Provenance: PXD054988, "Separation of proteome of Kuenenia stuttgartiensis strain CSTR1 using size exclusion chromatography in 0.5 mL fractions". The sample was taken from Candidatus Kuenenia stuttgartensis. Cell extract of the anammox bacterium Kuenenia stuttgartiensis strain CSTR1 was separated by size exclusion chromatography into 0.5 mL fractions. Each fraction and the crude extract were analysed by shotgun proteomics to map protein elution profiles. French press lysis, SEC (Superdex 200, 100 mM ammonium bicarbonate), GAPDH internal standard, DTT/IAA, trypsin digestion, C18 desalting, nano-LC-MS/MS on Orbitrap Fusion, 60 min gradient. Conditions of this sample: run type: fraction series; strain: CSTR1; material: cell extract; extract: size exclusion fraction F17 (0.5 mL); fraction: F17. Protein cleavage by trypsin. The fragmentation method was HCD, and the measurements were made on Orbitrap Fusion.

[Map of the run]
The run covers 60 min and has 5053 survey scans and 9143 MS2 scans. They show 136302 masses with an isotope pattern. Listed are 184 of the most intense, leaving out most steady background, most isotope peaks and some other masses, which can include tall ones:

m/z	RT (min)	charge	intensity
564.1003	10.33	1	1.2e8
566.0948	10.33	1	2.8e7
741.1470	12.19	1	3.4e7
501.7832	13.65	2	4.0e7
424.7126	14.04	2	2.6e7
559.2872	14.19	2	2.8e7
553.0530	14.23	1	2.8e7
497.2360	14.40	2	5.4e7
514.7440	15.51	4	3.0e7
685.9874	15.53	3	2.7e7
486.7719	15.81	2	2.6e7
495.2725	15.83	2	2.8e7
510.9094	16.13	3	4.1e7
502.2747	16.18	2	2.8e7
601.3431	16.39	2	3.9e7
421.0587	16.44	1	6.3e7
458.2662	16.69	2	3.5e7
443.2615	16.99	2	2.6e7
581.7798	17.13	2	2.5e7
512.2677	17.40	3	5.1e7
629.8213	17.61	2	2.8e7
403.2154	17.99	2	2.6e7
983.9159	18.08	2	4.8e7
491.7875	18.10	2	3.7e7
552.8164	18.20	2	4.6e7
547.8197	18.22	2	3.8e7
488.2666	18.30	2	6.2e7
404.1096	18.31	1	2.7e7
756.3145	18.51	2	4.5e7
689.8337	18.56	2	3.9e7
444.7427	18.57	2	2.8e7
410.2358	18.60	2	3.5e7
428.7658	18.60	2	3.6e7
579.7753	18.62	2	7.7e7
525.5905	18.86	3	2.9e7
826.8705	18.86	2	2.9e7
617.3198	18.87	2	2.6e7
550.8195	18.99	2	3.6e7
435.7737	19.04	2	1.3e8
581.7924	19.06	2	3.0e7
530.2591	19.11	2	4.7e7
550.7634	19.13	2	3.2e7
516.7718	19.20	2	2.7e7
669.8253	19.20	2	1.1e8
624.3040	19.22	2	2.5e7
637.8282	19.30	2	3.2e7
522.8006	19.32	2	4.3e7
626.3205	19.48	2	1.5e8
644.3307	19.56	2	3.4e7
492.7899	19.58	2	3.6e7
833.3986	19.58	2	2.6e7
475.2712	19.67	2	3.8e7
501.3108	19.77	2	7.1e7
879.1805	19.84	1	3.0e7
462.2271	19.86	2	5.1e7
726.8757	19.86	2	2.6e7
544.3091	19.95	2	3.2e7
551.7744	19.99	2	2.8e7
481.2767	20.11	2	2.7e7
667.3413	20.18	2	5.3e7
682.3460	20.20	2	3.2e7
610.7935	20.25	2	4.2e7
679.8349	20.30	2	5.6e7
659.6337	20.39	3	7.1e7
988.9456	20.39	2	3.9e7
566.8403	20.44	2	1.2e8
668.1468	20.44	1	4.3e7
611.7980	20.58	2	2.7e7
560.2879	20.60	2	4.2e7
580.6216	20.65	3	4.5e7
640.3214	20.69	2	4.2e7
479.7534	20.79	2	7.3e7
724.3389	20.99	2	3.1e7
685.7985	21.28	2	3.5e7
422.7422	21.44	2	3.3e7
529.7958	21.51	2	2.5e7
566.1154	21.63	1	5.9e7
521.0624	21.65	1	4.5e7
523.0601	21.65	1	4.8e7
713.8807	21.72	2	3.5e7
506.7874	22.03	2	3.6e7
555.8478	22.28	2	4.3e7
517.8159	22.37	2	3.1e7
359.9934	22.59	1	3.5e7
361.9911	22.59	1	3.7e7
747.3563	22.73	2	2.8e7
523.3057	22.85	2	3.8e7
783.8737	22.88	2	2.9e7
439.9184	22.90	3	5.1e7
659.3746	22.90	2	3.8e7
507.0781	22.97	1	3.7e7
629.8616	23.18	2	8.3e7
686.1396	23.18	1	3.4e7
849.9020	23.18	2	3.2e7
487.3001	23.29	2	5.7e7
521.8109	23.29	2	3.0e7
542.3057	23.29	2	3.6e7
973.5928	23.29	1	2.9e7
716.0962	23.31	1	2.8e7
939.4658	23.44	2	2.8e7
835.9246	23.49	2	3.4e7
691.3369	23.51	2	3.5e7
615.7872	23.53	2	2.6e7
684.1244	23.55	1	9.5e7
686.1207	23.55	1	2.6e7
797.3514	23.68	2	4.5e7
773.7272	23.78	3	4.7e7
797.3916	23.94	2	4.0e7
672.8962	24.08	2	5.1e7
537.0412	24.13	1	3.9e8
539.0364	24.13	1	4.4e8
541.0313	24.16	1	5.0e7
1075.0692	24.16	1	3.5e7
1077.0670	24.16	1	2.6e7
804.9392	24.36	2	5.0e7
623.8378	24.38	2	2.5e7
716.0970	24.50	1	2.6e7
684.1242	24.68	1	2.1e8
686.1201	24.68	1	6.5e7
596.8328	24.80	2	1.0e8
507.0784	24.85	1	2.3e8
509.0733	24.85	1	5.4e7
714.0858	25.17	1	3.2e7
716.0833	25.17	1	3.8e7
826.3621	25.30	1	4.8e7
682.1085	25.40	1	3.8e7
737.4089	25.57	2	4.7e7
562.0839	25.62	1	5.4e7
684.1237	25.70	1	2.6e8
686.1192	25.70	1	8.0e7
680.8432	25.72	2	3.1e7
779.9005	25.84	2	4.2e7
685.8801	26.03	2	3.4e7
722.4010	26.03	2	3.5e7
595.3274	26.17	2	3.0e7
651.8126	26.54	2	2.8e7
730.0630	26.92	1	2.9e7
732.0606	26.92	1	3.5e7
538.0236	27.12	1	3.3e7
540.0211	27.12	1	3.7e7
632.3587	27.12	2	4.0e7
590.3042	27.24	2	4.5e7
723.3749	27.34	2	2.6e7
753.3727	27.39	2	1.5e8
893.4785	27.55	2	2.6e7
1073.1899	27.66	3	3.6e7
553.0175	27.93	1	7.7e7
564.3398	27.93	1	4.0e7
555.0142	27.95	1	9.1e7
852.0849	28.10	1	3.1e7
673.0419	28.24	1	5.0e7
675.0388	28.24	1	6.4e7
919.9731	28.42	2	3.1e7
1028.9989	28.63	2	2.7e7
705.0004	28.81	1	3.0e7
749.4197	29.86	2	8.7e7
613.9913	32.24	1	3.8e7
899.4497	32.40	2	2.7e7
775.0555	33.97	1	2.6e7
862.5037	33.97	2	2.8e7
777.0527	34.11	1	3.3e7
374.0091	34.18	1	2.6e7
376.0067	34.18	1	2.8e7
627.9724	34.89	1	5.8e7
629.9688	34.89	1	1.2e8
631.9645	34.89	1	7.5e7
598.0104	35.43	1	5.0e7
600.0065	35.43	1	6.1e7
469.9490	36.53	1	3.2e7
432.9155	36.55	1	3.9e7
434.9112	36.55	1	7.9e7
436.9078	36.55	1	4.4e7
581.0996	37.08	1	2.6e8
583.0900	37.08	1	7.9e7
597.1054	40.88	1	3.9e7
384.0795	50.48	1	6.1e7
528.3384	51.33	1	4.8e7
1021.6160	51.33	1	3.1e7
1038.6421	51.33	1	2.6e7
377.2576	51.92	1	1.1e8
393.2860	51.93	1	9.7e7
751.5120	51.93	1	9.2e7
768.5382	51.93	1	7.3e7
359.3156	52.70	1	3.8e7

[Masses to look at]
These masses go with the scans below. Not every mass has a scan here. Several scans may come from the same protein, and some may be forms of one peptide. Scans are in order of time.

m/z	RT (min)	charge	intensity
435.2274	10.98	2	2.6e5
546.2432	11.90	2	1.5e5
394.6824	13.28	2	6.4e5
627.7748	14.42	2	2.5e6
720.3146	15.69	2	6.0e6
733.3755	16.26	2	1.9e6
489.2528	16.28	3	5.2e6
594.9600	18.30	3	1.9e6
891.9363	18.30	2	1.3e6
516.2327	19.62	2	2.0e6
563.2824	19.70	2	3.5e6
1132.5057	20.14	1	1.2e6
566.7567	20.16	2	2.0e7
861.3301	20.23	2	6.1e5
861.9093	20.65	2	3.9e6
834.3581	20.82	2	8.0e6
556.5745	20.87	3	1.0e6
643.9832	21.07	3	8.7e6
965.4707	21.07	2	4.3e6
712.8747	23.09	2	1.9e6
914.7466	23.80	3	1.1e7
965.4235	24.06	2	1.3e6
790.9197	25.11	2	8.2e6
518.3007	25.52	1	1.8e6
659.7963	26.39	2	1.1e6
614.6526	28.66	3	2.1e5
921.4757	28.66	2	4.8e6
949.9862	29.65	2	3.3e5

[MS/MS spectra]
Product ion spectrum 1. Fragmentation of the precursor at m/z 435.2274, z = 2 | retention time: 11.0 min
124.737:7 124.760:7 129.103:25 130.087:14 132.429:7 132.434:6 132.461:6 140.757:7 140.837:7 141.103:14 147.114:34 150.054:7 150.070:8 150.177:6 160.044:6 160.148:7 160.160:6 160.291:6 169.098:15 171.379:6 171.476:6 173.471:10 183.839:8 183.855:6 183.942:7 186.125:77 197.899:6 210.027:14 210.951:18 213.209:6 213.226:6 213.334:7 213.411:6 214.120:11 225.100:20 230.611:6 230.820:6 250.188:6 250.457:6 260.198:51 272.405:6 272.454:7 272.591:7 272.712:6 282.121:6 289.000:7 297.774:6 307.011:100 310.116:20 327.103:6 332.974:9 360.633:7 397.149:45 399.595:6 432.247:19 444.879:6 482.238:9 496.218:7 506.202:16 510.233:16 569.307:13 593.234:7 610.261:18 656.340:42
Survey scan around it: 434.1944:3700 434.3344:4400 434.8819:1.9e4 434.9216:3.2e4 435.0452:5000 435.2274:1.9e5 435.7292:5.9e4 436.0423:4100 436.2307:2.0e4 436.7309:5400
Identified fragments: y1 +K = 147.114, y2 +I = 260.198, y4 +GD = 432.247, y5 +H = 569.307, y6 +S = 656.340, b2 +NV = 214.120, b6 = 610.261, y1-H2O = 129.103, y1-NH3 = 130.087, b6-NH3 = 593.234, a2 = 186.125, internal SHG = 282.121, internal HGD = 310.116, internal SHGD = 397.149
Candidate peptides:
1. NVSHGDIK, 0.98

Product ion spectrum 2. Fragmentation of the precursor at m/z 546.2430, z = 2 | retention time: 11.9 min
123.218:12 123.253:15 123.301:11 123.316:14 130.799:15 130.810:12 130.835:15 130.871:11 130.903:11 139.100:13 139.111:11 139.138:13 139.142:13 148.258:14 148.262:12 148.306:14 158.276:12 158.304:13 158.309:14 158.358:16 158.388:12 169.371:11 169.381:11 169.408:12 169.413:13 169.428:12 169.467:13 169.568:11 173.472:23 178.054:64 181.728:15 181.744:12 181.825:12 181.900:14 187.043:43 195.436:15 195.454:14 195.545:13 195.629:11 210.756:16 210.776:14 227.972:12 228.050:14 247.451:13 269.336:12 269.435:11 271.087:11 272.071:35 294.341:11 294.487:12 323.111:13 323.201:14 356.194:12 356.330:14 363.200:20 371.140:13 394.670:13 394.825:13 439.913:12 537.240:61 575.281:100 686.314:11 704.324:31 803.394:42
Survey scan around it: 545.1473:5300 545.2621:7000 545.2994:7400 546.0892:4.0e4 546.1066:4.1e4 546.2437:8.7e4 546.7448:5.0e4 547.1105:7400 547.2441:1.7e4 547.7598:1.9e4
Identified fragments: y3 +STR = 363.200, y5 +PD = 575.281, y6 +E = 704.324, y7 +V = 803.394, y6-H2O = 686.314, b2-H2O = 271.087, b2-NH3 = 272.071, b3-NH3 = 371.140, p-H2O^2 = 537.240
Candidate peptides:
1. QC[Carbamidomethyl]VEPDSTR, 0.99

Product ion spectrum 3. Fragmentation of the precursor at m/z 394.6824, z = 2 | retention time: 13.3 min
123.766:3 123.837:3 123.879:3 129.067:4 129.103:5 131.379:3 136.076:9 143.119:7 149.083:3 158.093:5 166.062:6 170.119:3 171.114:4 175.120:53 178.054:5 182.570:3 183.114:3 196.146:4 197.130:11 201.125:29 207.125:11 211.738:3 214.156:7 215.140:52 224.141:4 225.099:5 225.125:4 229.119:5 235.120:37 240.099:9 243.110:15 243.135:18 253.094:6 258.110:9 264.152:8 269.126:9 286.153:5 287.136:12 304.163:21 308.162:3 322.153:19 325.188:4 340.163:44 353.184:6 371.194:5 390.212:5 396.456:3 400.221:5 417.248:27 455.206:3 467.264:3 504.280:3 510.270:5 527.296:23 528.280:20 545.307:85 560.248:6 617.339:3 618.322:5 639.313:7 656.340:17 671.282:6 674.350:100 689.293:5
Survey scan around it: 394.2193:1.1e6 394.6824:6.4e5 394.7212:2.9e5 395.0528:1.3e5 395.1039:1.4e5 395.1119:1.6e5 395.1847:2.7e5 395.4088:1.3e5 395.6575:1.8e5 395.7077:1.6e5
Identified fragments: y2 +HS = 243.110, y3 +P = 340.163, y5 +GY = 560.248, y6 +E = 689.293, b2 +VE = 229.119, y2-H2O = 225.099, y3-H2O = 322.153, y6-H2O = 671.282, a2 = 201.125, Y immonium = 136.076
Candidate peptides:
1. VEGYPHS, 0.90

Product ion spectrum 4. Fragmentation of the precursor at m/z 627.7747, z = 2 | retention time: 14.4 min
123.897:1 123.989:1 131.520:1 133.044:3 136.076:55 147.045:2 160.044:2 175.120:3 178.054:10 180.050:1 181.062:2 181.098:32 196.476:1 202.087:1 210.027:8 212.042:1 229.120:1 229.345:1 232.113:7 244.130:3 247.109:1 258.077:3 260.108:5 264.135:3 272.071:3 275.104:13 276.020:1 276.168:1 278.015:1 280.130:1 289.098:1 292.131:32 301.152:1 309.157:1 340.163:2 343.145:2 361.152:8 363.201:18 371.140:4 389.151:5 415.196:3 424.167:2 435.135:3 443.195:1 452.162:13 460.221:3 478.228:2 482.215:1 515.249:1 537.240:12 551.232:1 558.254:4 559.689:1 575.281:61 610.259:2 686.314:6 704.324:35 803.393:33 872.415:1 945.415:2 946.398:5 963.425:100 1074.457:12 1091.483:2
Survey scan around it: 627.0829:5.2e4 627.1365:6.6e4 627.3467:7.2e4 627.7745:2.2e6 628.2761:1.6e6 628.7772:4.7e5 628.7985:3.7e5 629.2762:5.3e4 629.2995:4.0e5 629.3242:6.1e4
Compared with scan 2, the neutral mass is about 163.06 Da heavier. Shared peaks include scan 2's y3, y5, y6 and y7.
Identified fragments: y1 +R = 175.120, y2 +T = 276.168, y3 +S = 363.201, y4 +D = 478.228, y5 +P = 575.281, y6 +E = 704.324, y7 +V = 803.393, y8 +C[Carbamidomethyl] = 963.425, y8^2 = 482.215, y9 +Q = 1091.483, b2 +YQ = 292.131, b3 +C[Carbamidomethyl] = 452.162, b4 +V = 551.232, y4-H2O = 460.221, y5-NH3 = 558.254, y6-H2O = 686.314, y8-H2O = 945.415, y8-NH3 = 946.398, y9-NH3 = 1074.457, y9-H2O^2 = 537.240, b2-NH3 = 275.104, b3-NH3 = 435.135, a2 = 264.135, a3 = 424.167, internal VE = 229.120, internal C[Carbamidomethyl]V-CO = 232.113, internal C[Carbamidomethyl]V = 260.108, internal QC[Carbamidomethyl] = 289.098, internal C[Carbamidomethyl]VE-H2O = 371.140, internal C[Carbamidomethyl]VE = 389.151, C(cam) immonium = 133.044, Y immonium = 136.076
Candidate peptides:
1. YQC[Carbamidomethyl]VEPDSTR, 0.99

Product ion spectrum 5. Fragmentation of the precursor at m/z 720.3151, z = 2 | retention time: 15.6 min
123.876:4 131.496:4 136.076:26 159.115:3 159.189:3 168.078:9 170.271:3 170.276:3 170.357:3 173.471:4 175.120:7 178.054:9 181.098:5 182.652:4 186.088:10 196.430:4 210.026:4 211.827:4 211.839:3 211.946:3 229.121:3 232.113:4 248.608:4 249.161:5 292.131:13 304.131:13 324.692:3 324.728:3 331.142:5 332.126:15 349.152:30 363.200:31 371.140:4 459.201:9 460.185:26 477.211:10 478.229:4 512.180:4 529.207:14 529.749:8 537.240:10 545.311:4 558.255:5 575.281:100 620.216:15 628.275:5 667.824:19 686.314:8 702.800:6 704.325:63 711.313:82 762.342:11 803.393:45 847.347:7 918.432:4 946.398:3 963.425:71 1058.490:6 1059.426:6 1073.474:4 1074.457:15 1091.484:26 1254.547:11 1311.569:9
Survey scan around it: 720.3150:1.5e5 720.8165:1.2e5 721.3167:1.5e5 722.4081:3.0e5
Compared with scan 4, the neutral mass is about 185.08 Da heavier. Recurring here: that scan's y1, y3, y4, y5, y6, y7, y8 and y9. Shifted by that mass: scan 4's b2 to 477.211 (b4 here).
Identified fragments: y1 +R = 175.120, y3 +ST = 363.200, y4 +D = 478.229, y5 +P = 575.281, y6 +E = 704.325, y7 +V = 803.393, y8 +C[Carbamidomethyl] = 963.425, y9 +Q = 1091.484, y10 +Y = 1254.547, y11 +G = 1311.569, b2 +QG = 186.088, b3 +Y = 349.152, b4 +Q = 477.211, y5-NH3 = 558.255, y6-H2O = 686.314, y8-NH3 = 946.398, y9-H2O = 1073.474, y9-NH3 = 1074.457, y9-H2O^2 = 537.240, b2-H2O = 168.078, b3-H2O = 331.142, b3-NH3 = 332.126, b4-H2O = 459.201, b4-NH3 = 460.185, b5-NH3 = 620.216, b7-H2O = 847.347, b9-H2O = 1059.426, p-H2O^2 = 711.313, internal VE = 229.121, internal YQ = 292.131, Y immonium = 136.076
Candidate peptides:
1. QGYQC[Carbamidomethyl]VEPDSTR, 0.99

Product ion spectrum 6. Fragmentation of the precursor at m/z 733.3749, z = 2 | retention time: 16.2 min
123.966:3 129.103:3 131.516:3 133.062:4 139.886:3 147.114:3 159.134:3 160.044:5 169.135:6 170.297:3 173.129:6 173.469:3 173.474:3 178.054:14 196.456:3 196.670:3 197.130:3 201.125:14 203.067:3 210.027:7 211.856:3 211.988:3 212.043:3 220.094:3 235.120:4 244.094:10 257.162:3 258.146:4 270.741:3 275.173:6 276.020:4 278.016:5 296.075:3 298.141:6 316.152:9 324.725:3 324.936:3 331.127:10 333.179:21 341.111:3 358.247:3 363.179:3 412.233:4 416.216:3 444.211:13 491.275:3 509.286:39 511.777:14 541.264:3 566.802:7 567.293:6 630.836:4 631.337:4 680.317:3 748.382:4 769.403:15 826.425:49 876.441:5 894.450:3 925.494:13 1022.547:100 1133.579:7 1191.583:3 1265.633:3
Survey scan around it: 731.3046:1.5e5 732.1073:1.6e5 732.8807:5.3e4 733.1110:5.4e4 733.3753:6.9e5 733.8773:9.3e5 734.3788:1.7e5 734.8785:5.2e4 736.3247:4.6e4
Identified fragments: y1 +K = 147.114, y2 +Q = 275.173, y3 +H = 412.233, y4 +P = 509.286, y6 +PY = 769.403, y7 +G = 826.425, y8 +V = 925.494, y9 +P = 1022.547, y9^2 = 511.777, y11 +DQ = 1265.633, b2 +LS = 201.125, b3 +D = 316.152, b4 +Q = 444.211, b5 +P = 541.264, b11 = 1191.583, y1-H2O = 129.103, y2-H2O = 257.162, y2-NH3 = 258.146, y4-H2O = 491.275, y10-NH3 = 1133.579, y10-NH3^2 = 567.293, b3-H2O = 298.141, a2 = 173.129, a4 = 416.216, internal PV-CO = 169.135, internal PV = 197.130, internal SD = 203.067, internal PH = 235.120, internal DQ = 244.094, internal SDQ = 331.127, internal PHQ = 363.179
Candidate peptides:
1. LSDQPVGPYPHQK, 0.99

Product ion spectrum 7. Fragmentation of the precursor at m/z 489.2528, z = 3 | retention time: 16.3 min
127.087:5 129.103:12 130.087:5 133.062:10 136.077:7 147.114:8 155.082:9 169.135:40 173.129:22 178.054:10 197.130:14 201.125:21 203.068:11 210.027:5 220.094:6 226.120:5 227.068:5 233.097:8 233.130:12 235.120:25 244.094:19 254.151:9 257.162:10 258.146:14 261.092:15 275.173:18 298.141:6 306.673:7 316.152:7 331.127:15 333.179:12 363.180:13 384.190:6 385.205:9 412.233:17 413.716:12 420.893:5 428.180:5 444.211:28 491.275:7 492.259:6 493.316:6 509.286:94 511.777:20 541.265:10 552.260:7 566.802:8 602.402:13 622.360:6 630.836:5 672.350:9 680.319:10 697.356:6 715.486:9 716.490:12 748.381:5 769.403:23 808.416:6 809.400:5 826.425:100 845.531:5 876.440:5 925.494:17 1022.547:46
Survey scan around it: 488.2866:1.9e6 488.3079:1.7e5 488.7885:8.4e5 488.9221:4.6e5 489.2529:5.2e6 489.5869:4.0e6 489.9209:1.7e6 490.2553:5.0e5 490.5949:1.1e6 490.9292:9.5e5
Same neutral mass as scan 6, in a different charge state and at about the same time. Recurring here: scan 6's y2, y3, y4, y6, y7, y8, y9 and y9^2.
Identified fragments: y1 +K = 147.114, y2 +Q = 275.173, y3 +H = 412.233, y4 +P = 509.286, y5 +Y = 672.350, y6 +P = 769.403, y6^2 = 385.205, y7 +G = 826.425, y7^2 = 413.716, y8 +V = 925.494, y9 +P = 1022.547, y9^2 = 511.777, b2 +LS = 201.125, b3 +D = 316.152, b4 +Q = 444.211, b5 +P = 541.265, b7 +VG = 697.356, y1-H2O = 129.103, y1-NH3 = 130.087, y2-H2O = 257.162, y2-NH3 = 258.146, y4-H2O = 491.275, y4-NH3 = 492.259, y7-NH3 = 809.400, b3-H2O = 298.141, a2 = 173.129, internal GP-CO = 127.087, internal GP = 155.082, internal PV-CO = 169.135, internal PV = 197.130, internal SD = 203.068, internal QP = 226.120, internal PH = 235.120, internal DQ = 244.094, internal PVG = 254.151, internal SDQ = 331.127, internal PHQ = 363.180, internal SDQP = 428.180, Y immonium = 136.077
Candidate peptides:
1. LSDQPVGPYPHQK, 0.99

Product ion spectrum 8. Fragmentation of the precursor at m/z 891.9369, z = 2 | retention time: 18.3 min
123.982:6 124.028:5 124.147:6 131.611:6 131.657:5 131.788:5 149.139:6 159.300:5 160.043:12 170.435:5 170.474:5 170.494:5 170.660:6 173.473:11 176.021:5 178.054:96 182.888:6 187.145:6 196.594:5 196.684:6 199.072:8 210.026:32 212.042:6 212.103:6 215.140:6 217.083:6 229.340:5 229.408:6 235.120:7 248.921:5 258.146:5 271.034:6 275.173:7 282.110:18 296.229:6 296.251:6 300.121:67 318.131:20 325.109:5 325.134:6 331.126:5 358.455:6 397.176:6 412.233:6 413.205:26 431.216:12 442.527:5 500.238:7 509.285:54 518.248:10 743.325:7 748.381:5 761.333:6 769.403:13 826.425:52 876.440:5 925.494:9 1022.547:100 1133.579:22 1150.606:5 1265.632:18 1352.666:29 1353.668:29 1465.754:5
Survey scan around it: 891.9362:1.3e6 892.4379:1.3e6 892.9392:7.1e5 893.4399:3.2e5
Compared with scan 7, the neutral mass is about 317.12 Da heavier. Shared peaks include scan 7's y2, y3, y4, y6, y7, y8 and y9. Shifted by that mass: scan 7's b2 to 518.248 (b5 here), b4 to 761.333 (b7 here).
Identified fragments: y2 +QK = 275.173, y3 +H = 412.233, y4 +P = 509.285, y6 +PY = 769.403, y7 +G = 826.425, y8 +V = 925.494, y9 +P = 1022.547, y10 +Q = 1150.606, y11 +D = 1265.632, y12 +S = 1352.666, y13 +L = 1465.754, b2 +DT = 217.083, b3 +T = 318.131, b4 +L = 431.216, b5 +S = 518.248, b7 +DQ = 761.333, y2-NH3 = 258.146, y10-NH3 = 1133.579, b2-H2O = 199.072, b3-H2O = 300.121, b4-H2O = 413.205, b5-H2O = 500.238, b7-H2O = 743.325, internal TL-CO = 187.145, internal TL = 215.140, internal PH = 235.120, internal SDQ = 331.126, y12 isotope = 1353.668
Candidate peptides:
1. DTTLSDQPVGPYPHQK, 0.99

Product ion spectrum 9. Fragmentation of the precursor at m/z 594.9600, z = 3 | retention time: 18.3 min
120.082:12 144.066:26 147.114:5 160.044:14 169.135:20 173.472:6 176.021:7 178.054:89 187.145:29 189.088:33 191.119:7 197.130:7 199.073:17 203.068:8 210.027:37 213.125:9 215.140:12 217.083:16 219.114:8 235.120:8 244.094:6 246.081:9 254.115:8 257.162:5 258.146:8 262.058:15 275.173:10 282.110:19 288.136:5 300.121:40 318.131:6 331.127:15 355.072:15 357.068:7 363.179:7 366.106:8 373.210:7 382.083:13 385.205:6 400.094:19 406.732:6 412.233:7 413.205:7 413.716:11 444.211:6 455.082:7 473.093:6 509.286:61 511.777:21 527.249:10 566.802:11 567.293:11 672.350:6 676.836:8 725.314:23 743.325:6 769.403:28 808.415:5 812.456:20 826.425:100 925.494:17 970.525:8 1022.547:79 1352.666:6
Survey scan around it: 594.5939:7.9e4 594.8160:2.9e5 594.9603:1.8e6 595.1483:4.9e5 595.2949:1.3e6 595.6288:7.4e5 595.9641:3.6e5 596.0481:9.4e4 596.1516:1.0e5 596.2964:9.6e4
The same neutral mass as scan 8, in a different charge state and at about the same time. The peaks in common include that scan's y2, y3, y4, y6, y7, y8, y9 and y12.
Identified fragments: y1 +K = 147.114, y2 +Q = 275.173, y3 +H = 412.233, y4 +P = 509.286, y5 +Y = 672.350, y6 +P = 769.403, y6^2 = 385.205, y7 +G = 826.425, y7^2 = 413.716, y8 +V = 925.494, y9 +P = 1022.547, y9^2 = 511.777, y12 +SDQ = 1352.666, y12^2 = 676.836, b2 +DT = 217.083, b3 +T = 318.131, y2-H2O = 257.162, y2-NH3 = 258.146, y10-NH3^2 = 567.293, b2-H2O = 199.073, b3-H2O = 300.121, b4-H2O = 413.205, b7-H2O = 743.325, a2 = 189.088, internal PV-CO = 169.135, internal TL-CO = 187.145, internal PV = 197.130, internal SD = 203.068, internal TL = 215.140, internal PH = 235.120, internal DQ = 244.094, internal SDQ = 331.127, internal PHQ = 363.179, internal LSDQ = 444.211
Candidate peptides:
1. DTTLSDQPVGPYPHQK, 0.99

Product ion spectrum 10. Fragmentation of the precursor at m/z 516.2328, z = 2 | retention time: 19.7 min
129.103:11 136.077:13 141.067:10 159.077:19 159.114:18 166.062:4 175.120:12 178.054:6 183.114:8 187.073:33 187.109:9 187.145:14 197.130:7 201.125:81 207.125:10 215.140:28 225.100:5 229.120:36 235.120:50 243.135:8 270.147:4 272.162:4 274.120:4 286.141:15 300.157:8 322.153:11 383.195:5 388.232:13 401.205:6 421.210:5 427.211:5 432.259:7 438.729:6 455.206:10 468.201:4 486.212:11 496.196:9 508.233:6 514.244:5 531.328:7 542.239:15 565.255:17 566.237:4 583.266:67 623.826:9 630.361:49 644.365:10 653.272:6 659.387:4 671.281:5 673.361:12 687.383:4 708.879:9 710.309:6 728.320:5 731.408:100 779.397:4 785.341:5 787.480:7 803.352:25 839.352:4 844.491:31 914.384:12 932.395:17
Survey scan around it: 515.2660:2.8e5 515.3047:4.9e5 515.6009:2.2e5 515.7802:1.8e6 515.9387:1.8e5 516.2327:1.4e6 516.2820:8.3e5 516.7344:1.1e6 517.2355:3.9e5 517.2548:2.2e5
Compared with scan 3, the neutral mass is about 243.10 Da heavier. Shared peaks include scan 3's b2. Moved by the same mass: scan 3's y2 to 486.212 (y4 here), y3 to 583.266 (y5 here), y5 to 803.352 (y7 here), y6 to 932.395 (y8 here).
Identified fragments: y4 = 486.212, y5 +P = 583.266, y7 +GY = 803.352, y8 +E = 932.395, b2 +VE = 229.120, b3 +G = 286.141, y4-H2O = 468.201, y5-H2O = 565.255, y6-H2O = 728.320, y7-H2O = 785.341, y8-H2O = 914.384, a2 = 201.125, internal PHS = 322.153, internal GYPH = 455.206, internal PHSW = 508.233, Y immonium = 136.077
Candidate peptides:
1. VEGYPHSWG, 0.99

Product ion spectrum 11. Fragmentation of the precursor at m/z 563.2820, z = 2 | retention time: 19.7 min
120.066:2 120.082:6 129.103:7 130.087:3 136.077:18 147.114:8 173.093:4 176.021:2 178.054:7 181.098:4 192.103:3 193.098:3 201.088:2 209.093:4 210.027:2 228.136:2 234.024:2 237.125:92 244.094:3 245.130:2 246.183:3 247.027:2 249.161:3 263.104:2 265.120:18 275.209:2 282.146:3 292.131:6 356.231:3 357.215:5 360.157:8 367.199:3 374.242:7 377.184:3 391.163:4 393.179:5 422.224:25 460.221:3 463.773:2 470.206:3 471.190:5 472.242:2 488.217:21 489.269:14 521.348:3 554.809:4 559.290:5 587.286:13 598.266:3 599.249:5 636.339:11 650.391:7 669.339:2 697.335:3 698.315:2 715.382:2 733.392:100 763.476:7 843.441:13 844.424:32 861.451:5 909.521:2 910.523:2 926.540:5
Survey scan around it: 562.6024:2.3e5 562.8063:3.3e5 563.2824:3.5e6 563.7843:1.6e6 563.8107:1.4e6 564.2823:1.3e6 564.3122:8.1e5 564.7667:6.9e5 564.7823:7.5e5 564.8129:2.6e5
Identified fragments: y1 +K = 147.114, y2 +V = 246.183, y3 +Q = 374.242, y4 +D = 489.269, y5 +F = 636.339, y6 +P = 733.392, y6^2 = 367.199, y7 +Q = 861.451, b2 +TY = 265.120, b3 +Q = 393.179, y1-H2O = 129.103, y1-NH3 = 130.087, y3-H2O = 356.231, y3-NH3 = 357.215, y4-NH3 = 472.242, y6-H2O = 715.382, y7-H2O = 843.441, y7-NH3 = 844.424, y7-H2O^2 = 422.224, a2 = 237.125, internal QV = 228.136, internal DQ = 244.094, internal PF = 245.130, internal FD = 263.104, internal YQ = 292.131, internal PFD = 360.157, internal FDQ = 391.163, internal QPFD = 488.217, internal PFDQV = 587.286, F immonium = 120.082, Y immonium = 136.077
Candidate peptides:
1. TYQPFDQVK, 0.99

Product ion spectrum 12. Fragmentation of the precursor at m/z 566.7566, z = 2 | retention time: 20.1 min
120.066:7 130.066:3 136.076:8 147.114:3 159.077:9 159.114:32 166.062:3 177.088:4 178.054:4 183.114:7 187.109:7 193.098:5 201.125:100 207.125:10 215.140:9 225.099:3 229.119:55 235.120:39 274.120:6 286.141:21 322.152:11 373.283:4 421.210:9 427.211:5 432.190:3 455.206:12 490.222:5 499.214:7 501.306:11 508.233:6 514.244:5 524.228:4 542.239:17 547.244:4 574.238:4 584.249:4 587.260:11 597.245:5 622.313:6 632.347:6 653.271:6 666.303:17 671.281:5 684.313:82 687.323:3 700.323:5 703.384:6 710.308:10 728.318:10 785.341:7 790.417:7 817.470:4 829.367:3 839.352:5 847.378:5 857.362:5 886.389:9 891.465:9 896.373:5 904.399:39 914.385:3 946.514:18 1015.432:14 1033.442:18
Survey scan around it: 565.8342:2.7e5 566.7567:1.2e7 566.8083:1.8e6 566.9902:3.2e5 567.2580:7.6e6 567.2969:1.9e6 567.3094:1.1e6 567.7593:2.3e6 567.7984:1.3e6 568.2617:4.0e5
Against scan 10, this peptide measures about 101.05 Da heavier. The peaks in common include that scan's b2 and b3. Moved by the same mass: that scan's y4 to 587.260 (y5 here), y5 to 684.313 (y6 here), y7 to 904.399 (y8 here), y8 to 1033.442 (y9 here).
Identified fragments: y1 +T = 120.066, y2 +G = 177.088, y5 +HSW = 587.260, y6 +P = 684.313, y7 +Y = 847.378, y8 +G = 904.399, y9 +E = 1033.442, b2 +VE = 229.119, b3 +G = 286.141, y2-H2O = 159.077, y4-H2O = 432.190, y6-H2O = 666.303, y7-H2O = 829.367, y8-H2O = 886.389, y9-H2O = 1015.432, a2 = 201.125, internal PH-CO = 207.125, internal HS = 225.099, internal PH = 235.120, internal SW = 274.120, internal PHS = 322.152, internal GYPH = 455.206, internal PHSW = 508.233, Y immonium = 136.076
Candidate peptides:
1. VEGYPHSWGT, 0.99

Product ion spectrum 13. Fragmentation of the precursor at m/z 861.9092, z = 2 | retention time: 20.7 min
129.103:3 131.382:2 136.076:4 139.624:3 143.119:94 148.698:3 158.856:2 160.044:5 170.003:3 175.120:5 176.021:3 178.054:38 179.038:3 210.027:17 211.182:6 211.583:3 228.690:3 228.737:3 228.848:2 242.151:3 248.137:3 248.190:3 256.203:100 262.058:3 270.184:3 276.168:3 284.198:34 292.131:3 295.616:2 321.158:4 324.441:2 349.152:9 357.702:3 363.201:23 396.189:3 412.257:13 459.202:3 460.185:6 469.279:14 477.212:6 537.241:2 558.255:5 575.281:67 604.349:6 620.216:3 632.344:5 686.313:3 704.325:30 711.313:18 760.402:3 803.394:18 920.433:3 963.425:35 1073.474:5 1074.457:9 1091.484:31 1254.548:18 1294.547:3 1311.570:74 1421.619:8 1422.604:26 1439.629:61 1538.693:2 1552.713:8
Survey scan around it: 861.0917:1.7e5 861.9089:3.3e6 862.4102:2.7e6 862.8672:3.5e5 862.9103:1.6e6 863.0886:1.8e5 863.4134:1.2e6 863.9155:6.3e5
Compared with scan 5, the neutral mass is about 283.19 Da heavier. The peaks in common include that scan's y3, y5, y6, y7, y8, y9, y10 and y11. Moved by the same mass: scan 5's b2 to 469.279 (b4 here), b3 to 632.344 (b5 here), b4 to 760.402 (b6 here).
Identified fragments: y1 +R = 175.120, y2 +T = 276.168, y3 +S = 363.201, y5 +PD = 575.281, y6 +E = 704.325, y7 +V = 803.394, y8 +C[Carbamidomethyl] = 963.425, y9 +Q = 1091.484, y10 +Y = 1254.548, y11 +G = 1311.570, y12 +Q = 1439.629, y13 +I = 1552.713, b2 +[Carbamidomethyl]-II = 284.198, b3 +Q = 412.257, b4 +G = 469.279, b5 +Y = 632.344, b6 +Q = 760.402, b7 +C[Carbamidomethyl] = 920.433, y5-NH3 = 558.255, y6-H2O = 686.313, y9-H2O = 1073.474, y9-NH3 = 1074.457, y9-H2O^2 = 537.241, y11-NH3 = 1294.547, y12-H2O = 1421.619, y12-NH3 = 1422.604, y12-H2O^2 = 711.313, a1 = 143.119, a2 = 256.203, a5 = 604.349, internal IQ = 242.151, internal YQ = 292.131, internal QGY = 349.152, internal QGYQ = 477.212, Y immonium = 136.076
Candidate peptides:
1. [Carbamidomethyl]-IIQGYQC[Carbamidomethyl]VEPDSTR, 0.85
2. none of these, 0.15

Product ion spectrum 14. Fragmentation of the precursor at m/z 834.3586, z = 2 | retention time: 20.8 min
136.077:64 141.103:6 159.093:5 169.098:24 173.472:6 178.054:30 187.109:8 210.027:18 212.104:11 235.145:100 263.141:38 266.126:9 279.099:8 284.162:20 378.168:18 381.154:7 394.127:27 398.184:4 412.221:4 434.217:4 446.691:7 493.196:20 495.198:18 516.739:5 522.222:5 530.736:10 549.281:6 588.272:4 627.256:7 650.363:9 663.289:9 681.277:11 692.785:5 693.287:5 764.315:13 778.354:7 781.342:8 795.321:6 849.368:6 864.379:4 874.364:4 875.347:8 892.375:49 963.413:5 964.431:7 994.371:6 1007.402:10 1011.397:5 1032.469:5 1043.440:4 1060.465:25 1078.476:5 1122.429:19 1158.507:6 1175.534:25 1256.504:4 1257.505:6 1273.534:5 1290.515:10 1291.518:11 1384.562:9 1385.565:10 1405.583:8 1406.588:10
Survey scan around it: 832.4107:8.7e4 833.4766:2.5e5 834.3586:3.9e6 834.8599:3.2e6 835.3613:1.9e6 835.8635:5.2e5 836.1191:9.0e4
Identified fragments: y2 +AP = 187.109, y3 +P = 284.162, y4 +Q = 412.221, y5 +H = 549.281, y7 +ND = 778.354, y8 +W = 964.431, y9 +N = 1078.476, y10 +P = 1175.534, y10^2 = 588.272, y12 +DD = 1405.583, b2 +VY = 263.141, b3 +D = 378.168, b4 +D = 493.196, b10 = 1256.504, b11 +Q = 1384.562, b11^2 = 692.785, y2-H2O = 169.098, y9-H2O = 1060.465, y9-H2O^2 = 530.736, y10-NH3 = 1158.507, y11-NH3 = 1273.534, a2 = 235.145, internal PN = 212.104, internal HQ = 266.126, internal YD = 279.099, internal DHQ = 381.154, internal YDD = 394.127, internal PNW = 398.184, internal HQPA = 434.217, internal NDHQ = 495.198, internal PNWND = 627.256, internal PNWNDH = 764.315, Y immonium = 136.077, W immonium = 159.093, b11^2 isotope = 693.287, b10 isotope = 1257.505, b11 isotope = 1385.565, y12 isotope = 1406.588
Candidate peptides:
1. VYDDPNWNDHQPAP, 0.99

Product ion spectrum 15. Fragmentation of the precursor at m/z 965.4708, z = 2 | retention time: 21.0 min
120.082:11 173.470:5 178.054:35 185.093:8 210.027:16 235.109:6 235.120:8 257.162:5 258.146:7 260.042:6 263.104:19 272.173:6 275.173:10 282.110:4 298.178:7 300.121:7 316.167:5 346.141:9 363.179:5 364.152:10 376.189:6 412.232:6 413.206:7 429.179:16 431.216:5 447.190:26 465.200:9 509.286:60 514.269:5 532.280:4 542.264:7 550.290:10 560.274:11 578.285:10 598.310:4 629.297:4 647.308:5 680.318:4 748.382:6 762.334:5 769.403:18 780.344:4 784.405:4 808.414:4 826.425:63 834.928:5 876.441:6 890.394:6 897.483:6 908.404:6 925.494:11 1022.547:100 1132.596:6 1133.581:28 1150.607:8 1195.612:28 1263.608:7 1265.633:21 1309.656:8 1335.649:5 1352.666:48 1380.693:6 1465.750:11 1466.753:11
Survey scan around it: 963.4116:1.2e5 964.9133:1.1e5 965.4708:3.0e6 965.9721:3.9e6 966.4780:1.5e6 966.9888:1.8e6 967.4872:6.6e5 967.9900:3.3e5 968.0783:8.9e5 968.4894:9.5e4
Against scan 8, this peptide measures about 147.07 Da heavier. Shared peaks include that scan's y6, y7, y8, y9, y10, y11, y12 and y13. Moved by the same mass: scan 8's b2 to 364.152 (b3 here), b3 to 465.200 (b4 here), b4 to 578.285 (b5 here), b7 to 908.404 (b8 here).
Identified fragments: y2 +QK = 275.173, y3 +H = 412.232, y4 +P = 509.286, y6 +PY = 769.403, y7 +G = 826.425, y8 +V = 925.494, y9 +P = 1022.547, y10 +Q = 1150.607, y11 +D = 1265.633, y12 +S = 1352.666, y13 +L = 1465.750, b2 +FD = 263.104, b3 +T = 364.152, b4 +T = 465.200, b5 +L = 578.285, b7 +SD = 780.344, b8 +Q = 908.404, y2-H2O = 257.162, y2-NH3 = 258.146, y10-NH3 = 1133.581, y12-NH3 = 1335.649, b3-H2O = 346.141, b4-H2O = 447.190, b5-H2O = 560.274, b6-H2O = 647.308, b7-H2O = 762.334, b8-H2O = 890.394, a2 = 235.109, a5 = 550.290, internal PH = 235.120, internal PHQ = 363.179, internal DTTL = 431.216, internal PVGPY = 514.269, F immonium = 120.082, y13 isotope = 1466.753
Candidate peptides:
1. FDTTLSDQPVGPYPHQK, 0.99

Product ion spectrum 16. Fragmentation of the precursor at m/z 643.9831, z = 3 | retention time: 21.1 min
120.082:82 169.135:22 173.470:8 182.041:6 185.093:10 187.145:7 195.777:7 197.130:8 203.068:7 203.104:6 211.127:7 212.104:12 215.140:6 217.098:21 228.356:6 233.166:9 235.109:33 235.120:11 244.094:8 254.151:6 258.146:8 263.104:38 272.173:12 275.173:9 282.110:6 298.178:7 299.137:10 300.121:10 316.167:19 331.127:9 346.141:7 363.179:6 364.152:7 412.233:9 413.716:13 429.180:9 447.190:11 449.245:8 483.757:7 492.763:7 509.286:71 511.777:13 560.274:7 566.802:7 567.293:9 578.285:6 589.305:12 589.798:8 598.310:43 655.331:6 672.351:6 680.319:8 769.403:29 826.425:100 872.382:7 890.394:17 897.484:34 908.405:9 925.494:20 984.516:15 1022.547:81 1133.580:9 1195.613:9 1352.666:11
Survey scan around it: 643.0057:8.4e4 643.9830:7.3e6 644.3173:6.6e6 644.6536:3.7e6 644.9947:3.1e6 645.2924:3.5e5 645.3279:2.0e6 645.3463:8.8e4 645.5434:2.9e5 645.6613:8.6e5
The same neutral mass as scan 15, in a different charge state and at about the same time. Shared peaks include that scan's y2, y3, y4, y6, y7, y8, y9 and y12.
Identified fragments: y2 +QK = 275.173, y3 +H = 412.233, y4 +P = 509.286, y5 +Y = 672.351, y6 +P = 769.403, y7 +G = 826.425, y7^2 = 413.716, y8 +V = 925.494, y9 +P = 1022.547, y9^2 = 511.777, y12 +SDQ = 1352.666, b2 +FD = 263.104, b3 +T = 364.152, b5 +TL = 578.285, b8 +SDQ = 908.405, y2-NH3 = 258.146, y10-NH3 = 1133.580, y10-NH3^2 = 567.293, b3-H2O = 346.141, b4-H2O = 447.190, b5-H2O = 560.274, b8-H2O = 890.394, a2 = 235.109, internal PV-CO = 169.135, internal TT-H2O = 185.093, internal TL-CO = 187.145, internal PV = 197.130, internal SD = 203.068, internal TT = 203.104, internal TL = 215.140, internal PH = 235.120, internal DQ = 244.094, internal PVG = 254.151, internal SDQ = 331.127, internal PHQ = 363.179, F immonium = 120.082
Candidate peptides:
1. FDTTLSDQPVGPYPHQK, 0.99

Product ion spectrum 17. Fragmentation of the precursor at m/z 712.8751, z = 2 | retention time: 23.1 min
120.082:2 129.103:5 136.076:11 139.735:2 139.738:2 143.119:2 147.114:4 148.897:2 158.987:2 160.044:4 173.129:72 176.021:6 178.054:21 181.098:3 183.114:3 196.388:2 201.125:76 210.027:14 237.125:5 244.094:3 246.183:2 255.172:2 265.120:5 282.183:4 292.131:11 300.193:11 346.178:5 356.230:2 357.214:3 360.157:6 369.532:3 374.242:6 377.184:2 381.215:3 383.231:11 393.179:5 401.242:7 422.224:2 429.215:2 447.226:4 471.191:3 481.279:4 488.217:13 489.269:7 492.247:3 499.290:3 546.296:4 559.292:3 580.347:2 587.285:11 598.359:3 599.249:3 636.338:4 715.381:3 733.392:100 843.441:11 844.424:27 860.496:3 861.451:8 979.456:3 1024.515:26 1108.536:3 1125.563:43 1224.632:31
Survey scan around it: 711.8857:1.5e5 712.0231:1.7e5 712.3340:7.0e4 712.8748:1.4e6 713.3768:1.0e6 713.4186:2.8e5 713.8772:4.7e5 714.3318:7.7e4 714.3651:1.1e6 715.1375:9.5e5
Compared with scan 11, the neutral mass is about 299.19 Da heavier. Shared peaks include scan 11's y1, y2, y3, y4, y5, y6 and y7.
Identified fragments: y1 +K = 147.114, y2 +V = 246.183, y3 +Q = 374.242, y4 +D = 489.269, y5 +F = 636.338, y6 +P = 733.392, y7 +Q = 861.451, y8 +Y = 1024.515, y9 +T = 1125.563, y10 +V = 1224.632, b2 +TV = 201.125, b3 +V = 300.193, b4 +T = 401.242, y1-H2O = 129.103, y3-H2O = 356.230, y3-NH3 = 357.214, y6-H2O = 715.381, y7-H2O = 843.441, y7-NH3 = 844.424, y7-H2O^2 = 422.224, y9-NH3 = 1108.536, b2-H2O = 183.114, b3-H2O = 282.183, b4-H2O = 383.231, b5-H2O = 546.296, a2 = 173.129, internal TY-CO = 237.125, internal DQ = 244.094, internal TY = 265.120, internal YQ = 292.131, internal PFD = 360.157, internal TYQ = 393.179, internal QPFD = 488.217, internal VTYQ = 492.247, internal PFDQV = 587.285, F immonium = 120.082, Y immonium = 136.076
Candidate peptides:
1. TVVTYQPFDQVK, 0.99

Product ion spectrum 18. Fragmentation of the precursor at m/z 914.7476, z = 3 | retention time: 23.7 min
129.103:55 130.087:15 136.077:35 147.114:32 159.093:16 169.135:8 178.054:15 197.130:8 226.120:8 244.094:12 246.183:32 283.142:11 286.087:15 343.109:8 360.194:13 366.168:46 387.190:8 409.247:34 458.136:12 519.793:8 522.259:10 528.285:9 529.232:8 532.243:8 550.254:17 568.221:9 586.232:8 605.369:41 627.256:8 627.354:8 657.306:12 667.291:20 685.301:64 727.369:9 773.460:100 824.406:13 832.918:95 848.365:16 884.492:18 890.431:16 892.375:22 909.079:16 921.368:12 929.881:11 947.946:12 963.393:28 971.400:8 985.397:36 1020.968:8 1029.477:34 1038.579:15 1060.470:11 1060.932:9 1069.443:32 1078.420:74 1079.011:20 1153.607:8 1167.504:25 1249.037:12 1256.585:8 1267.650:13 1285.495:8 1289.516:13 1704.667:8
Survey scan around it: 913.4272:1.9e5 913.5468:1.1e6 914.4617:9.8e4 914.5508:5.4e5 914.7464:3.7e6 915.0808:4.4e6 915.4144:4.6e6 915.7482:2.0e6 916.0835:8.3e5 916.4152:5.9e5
Identified fragments: y1 +K = 147.114, y2 +V = 246.183, y3 +Y = 409.247, y5 +PV = 605.369, y7 +PA = 773.460, y9 +HQ = 1038.579, y9^2 = 519.793, y10 +D = 1153.607, y11 +N = 1267.650, y12^2 +W = 727.369, y14^2 +PN = 832.918, y15^2 +D = 890.431, y16^2 +D = 947.946, y17^2 +Y = 1029.477, y18^2 +V = 1079.011, b3 +C[Pyro-carbamidomethyl]AA = 286.087, b4 +G = 343.109, b5 +D = 458.136, b6 +K = 586.232, b7 +V = 685.301, b8 +Y = 848.365, b9 +D = 963.393, b10 +D = 1078.420, b12 +PN = 1289.516, b15 +WND = 1704.667, b16^2 +H = 921.368, b17^2 +Q = 985.397, b19^2 +PA = 1069.443, b21^2 +PV = 1167.504, b22^2 +Y = 1249.037, y1-H2O = 129.103, y1-NH3 = 130.087, y8-NH3 = 884.492, y14-NH3^2 = 824.406, y17-NH3^2 = 1020.968, b6-H2O = 568.221, b7-H2O = 667.291, b19-NH3^2 = 1060.932, a7 = 657.306, p-NH3^3 = 909.079, internal PV-CO = 169.135, internal PV = 197.130, internal QP = 226.120, internal AGD = 244.094, internal PVY = 360.194, internal PAPVY = 528.285, internal PNWND = 627.256, internal PAPVYV = 627.354, Y immonium = 136.077, W immonium = 159.093
Candidate peptides:
1. C[Pyro-carbamidomethyl]AAGDKVYDDPNWNDHQPAPVYVK, 0.70
2. none of these, 0.30

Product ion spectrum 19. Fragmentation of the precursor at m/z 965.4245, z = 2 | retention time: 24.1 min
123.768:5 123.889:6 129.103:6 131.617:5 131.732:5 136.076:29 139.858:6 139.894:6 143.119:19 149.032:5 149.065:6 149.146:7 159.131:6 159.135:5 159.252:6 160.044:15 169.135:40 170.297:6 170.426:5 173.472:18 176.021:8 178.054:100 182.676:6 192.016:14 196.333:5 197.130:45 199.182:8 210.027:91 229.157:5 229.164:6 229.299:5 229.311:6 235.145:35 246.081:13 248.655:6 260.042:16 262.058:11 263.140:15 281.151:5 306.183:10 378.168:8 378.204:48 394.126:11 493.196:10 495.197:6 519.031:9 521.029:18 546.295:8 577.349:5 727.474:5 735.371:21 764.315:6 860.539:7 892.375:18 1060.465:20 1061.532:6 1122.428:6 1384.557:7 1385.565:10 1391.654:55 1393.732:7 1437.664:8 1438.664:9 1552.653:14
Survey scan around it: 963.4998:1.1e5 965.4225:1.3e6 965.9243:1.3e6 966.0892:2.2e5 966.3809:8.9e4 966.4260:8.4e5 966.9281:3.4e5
Relative to scan 14, this peptide measures about 262.13 Da heavier. Shared peaks include scan 14's b2, b3, b4 and b11. Moved by the same mass: scan 14's y3 to 546.295 (y5 here), y10 to 1437.664 (y12 here).
Identified fragments: y2 +VY = 281.151, y3 +P = 378.204, y5 +PA = 546.295, y12 = 1437.664, b2 +VY = 263.140, b3 +D = 378.168, b4 +D = 493.196, b11 = 1384.557, b13 +PA = 1552.653, a2 = 235.145, internal YDD = 394.126, internal NDHQ = 495.197, internal PNWNDH = 764.315, Y immonium = 136.076, b11 isotope = 1385.565, y12 isotope = 1438.664
Candidate peptides:
1. VYDDPNWNDHQPAPVY, 0.80
2. none of these, 0.20

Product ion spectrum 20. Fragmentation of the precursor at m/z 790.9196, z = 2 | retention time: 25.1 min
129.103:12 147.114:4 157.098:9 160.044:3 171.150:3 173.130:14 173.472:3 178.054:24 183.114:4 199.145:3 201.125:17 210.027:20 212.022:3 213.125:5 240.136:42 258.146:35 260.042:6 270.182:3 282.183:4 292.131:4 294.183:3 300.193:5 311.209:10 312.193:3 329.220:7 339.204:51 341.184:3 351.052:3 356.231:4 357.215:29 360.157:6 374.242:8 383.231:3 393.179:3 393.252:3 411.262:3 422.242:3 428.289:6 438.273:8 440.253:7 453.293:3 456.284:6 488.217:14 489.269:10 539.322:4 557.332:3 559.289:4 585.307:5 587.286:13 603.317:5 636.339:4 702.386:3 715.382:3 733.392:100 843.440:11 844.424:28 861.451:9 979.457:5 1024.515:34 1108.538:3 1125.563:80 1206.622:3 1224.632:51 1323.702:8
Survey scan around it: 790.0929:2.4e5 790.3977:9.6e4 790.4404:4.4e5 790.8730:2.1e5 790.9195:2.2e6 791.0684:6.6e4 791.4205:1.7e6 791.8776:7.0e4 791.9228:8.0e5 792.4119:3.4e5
Compared with scan 17, this peptide measures about 156.09 Da heavier. Shared peaks include that scan's y3, y4, y5, y6, y7, y8, y9 and y10. Shifted by that mass: scan 17's b2 to 357.215 (b4 here), b3 to 456.284 (b5 here), b4 to 557.332 (b6 here).
Identified fragments: y1 +K = 147.114, y3 +QV = 374.242, y4 +D = 489.269, y5 +F = 636.339, y6 +P = 733.392, y7 +Q = 861.451, y8 +Y = 1024.515, y9 +T = 1125.563, y10 +V = 1224.632, y11 +V = 1323.702, b2 +GV = 157.098, b3 +T = 258.146, b4 +V = 357.215, b5 +V = 456.284, b6 +T = 557.332, y3-H2O = 356.231, y6-H2O = 715.382, y7-H2O = 843.440, y7-NH3 = 844.424, y9-NH3 = 1108.538, y10-H2O = 1206.622, b3-H2O = 240.136, b4-H2O = 339.204, b5-H2O = 438.273, b6-H2O = 539.322, b7-H2O = 702.386, a2 = 129.103, a4 = 329.220, a5 = 428.289, internal VV-CO = 171.150, internal VT-CO = 173.130, internal VT-H2O = 183.114, internal VV = 199.145, internal VT = 201.125, internal VTV-H2O = 282.183, internal YQ = 292.131, internal VTV = 300.193, internal PFD = 360.157, internal TYQ = 393.179, internal QPFD = 488.217, internal PFDQV = 587.286
Candidate peptides:
1. GVTVVTYQPFDQVK, 0.99

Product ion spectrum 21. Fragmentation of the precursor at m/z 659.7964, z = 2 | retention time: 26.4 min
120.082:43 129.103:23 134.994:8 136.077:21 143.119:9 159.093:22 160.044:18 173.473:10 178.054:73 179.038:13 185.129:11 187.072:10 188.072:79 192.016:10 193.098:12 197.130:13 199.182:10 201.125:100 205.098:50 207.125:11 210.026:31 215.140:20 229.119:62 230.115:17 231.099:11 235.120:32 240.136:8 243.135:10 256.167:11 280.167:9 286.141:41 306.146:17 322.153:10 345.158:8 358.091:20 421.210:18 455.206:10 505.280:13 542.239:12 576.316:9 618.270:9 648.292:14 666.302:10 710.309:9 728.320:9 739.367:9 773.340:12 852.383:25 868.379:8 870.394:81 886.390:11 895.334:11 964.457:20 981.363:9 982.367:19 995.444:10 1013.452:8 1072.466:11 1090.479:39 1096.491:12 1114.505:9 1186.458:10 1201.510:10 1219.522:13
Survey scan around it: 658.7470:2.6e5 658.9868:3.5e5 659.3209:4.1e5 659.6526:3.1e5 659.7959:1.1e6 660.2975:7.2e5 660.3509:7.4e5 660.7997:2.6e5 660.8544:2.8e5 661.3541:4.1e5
Compared with scan 12, this peptide measures about 186.08 Da heavier. The peaks in common include scan 12's b2 and b3. Moved by the same mass: that scan's y1 to 306.146 (y2 here), y5 to 773.340 (y6 here), y6 to 870.394 (y7 here), y8 to 1090.479 (y9 here), y9 to 1219.522 (y10 here).
Identified fragments: y1 +W = 205.098, y2 +T = 306.146, y6 = 773.340, y7 +P = 870.394, y9 +GY = 1090.479, y10 +E = 1219.522, b2 +VE = 229.119, b3 +G = 286.141, b9 = 1013.452, b10 +T = 1114.505, y3-H2O = 345.158, y5-H2O = 618.270, y7-H2O = 852.383, y9-H2O = 1072.466, y10-H2O = 1201.510, b9-H2O = 995.444, b10-H2O = 1096.491, a2 = 201.125, internal EG = 187.072, internal PH-CO = 207.125, internal PH = 235.120, internal PHS = 322.153, internal GYPH = 455.206, internal PHSWGT = 666.302, Y immonium = 136.077, W immonium = 159.093
Candidate peptides:
1. VEGYPHSWGTW, 0.99

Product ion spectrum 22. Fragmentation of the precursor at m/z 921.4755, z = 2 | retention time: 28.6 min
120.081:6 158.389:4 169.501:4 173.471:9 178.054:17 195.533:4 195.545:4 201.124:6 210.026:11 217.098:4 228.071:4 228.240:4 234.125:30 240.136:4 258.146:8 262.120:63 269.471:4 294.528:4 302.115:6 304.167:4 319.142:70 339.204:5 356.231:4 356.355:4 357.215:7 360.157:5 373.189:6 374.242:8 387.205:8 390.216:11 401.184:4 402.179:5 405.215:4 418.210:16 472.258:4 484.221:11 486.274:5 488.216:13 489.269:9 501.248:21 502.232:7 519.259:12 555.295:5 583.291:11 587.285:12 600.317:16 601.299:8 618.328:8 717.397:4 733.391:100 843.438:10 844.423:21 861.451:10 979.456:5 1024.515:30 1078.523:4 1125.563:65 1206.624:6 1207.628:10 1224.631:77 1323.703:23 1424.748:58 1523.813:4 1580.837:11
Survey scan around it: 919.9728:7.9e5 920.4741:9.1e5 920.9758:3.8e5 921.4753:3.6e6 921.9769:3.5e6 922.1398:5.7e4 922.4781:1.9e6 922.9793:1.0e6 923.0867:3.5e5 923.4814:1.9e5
Compared with scan 20, this peptide measures about 261.11 Da heavier. The peaks in common include that scan's y3, y4, y6, y7, y8, y9, y10 and y11. Moved by the same mass: that scan's b2 to 418.210 (b4 here), b3 to 519.259 (b5 here), b4 to 618.328 (b6 here), b5 to 717.397 (b7 here).
Identified fragments: y3 +QVK = 374.242, y4 +D = 489.269, y6 +PF = 733.391, y7 +Q = 861.451, y8 +Y = 1024.515, y9 +T = 1125.563, y10 +V = 1224.631, y11 +V = 1323.703, y12 +T = 1424.748, y13 +V = 1523.813, y14 +G = 1580.837, b2 +NF = 262.120, b3 +G = 319.142, b4 +V = 418.210, b5 +T = 519.259, b6 +V = 618.328, b7 +V = 717.397, b11 = 1206.624, y3-H2O = 356.231, y3-NH3 = 357.215, y7-H2O = 843.438, y7-NH3 = 844.423, b3-NH3 = 302.115, b4-NH3 = 401.184, b5-H2O = 501.248, b5-NH3 = 502.232, b6-H2O = 600.317, b6-NH3 = 601.299, a2 = 234.125, a4 = 390.216, internal VT = 201.124, internal GVT-H2O = 240.136, internal GVT = 258.146, internal FGV = 304.167, internal PFD = 360.157, internal QPF = 373.189, internal FGVT = 405.215, internal QPFD = 488.216, internal PFDQV = 587.285, F immonium = 120.081
Candidate peptides:
1. NFGVTVVTYQPFDQVK, 0.99

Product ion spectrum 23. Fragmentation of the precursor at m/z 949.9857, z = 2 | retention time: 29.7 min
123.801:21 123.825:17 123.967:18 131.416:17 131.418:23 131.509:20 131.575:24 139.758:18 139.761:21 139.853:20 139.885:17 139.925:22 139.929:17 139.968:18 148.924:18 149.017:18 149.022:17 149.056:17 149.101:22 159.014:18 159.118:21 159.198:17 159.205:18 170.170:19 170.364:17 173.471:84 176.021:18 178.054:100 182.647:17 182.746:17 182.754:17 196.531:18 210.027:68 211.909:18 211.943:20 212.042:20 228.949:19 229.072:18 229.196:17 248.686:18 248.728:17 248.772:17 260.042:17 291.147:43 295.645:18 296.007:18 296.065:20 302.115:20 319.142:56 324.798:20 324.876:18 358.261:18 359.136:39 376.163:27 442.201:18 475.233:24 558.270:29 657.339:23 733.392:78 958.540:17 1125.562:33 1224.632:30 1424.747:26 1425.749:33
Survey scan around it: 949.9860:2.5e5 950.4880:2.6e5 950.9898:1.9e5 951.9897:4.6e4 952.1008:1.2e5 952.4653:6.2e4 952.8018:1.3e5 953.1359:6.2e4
Identified fragments: y6 = 733.392, y9 +TYQ = 1125.562, y10 +V = 1224.632, y12 +TV = 1424.747, b2 +[Carbamidomethyl]-NF = 319.142, b3 +G = 376.163, b4 +V = 475.233, b2-NH3 = 302.115, b3-NH3 = 359.136, b5-H2O = 558.270, b6-H2O = 657.339, a2 = 291.147, y12 isotope = 1425.749
Candidate peptides:
1. [Carbamidomethyl]-NFGVTVVTYQPFDQVK, 0.30
2. none of these, 0.70

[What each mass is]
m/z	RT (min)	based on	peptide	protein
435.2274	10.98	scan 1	NVSHGDIK	kuste2861
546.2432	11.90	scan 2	QC[Carbamidomethyl]VEPDSTR	kuste2861
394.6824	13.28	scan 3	VEGYPHS	kuste2861
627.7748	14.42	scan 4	YQC[Carbamidomethyl]VEPDSTR	kuste2861
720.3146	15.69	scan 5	QGYQC[Carbamidomethyl]VEPDSTR	kuste2861
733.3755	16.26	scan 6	LSDQPVGPYPHQK	kuste2861
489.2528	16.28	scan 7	LSDQPVGPYPHQK	kuste2861
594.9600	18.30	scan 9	DTTLSDQPVGPYPHQK	kuste2861
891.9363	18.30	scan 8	DTTLSDQPVGPYPHQK	kuste2861
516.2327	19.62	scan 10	VEGYPHSWG	kuste2861
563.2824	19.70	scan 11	TYQPFDQVK	kuste2861
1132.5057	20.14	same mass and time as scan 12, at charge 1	VEGYPHSWGT	kuste2861
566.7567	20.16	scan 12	VEGYPHSWGT	kuste2861
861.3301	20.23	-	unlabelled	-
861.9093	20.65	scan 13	[Carbamidomethyl]-IIQGYQC[Carbamidomethyl]VEPDSTR	kuste2861
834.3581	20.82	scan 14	VYDDPNWNDHQPAP	kuste2861
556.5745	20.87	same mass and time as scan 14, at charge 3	VYDDPNWNDHQPAP	kuste2861
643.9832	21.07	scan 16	FDTTLSDQPVGPYPHQK	kuste2861
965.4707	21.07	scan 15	FDTTLSDQPVGPYPHQK	kuste2861
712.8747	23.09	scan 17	TVVTYQPFDQVK	kuste2861
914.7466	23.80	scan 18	C[Pyro-carbamidomethyl]AAGDKVYDDPNWNDHQPAPVYVK (uncertain)	kuste2861, if the peptide is right
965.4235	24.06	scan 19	VYDDPNWNDHQPAPVY (uncertain)	kuste2861, if the peptide is right
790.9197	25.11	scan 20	GVTVVTYQPFDQVK	kuste2861
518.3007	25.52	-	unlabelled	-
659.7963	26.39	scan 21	VEGYPHSWGTW	kuste2861
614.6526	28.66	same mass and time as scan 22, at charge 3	NFGVTVVTYQPFDQVK	kuste2861
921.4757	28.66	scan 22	NFGVTVVTYQPFDQVK	kuste2861
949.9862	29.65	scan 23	[Carbamidomethyl]-NFGVTVVTYQPFDQVK (only a guess)	kuste2861, if the peptide is right

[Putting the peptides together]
- Scans 1, 2, 3, 4, 5, 6, 7, 8, 9, 10, 11, 12, 13, 14, 15, 16, 17, 20, 21 and 22: 17 peptides of Hydrazine synthase subunit alpha (kuste2861, Q1Q0T2, Kuenenia stuttgartiensis). These scans cover residues 401-414, 432-458, 461-477, 480-487 and 491-504 of its 809 residues. Scans 18, 19 and 23 may belong here too.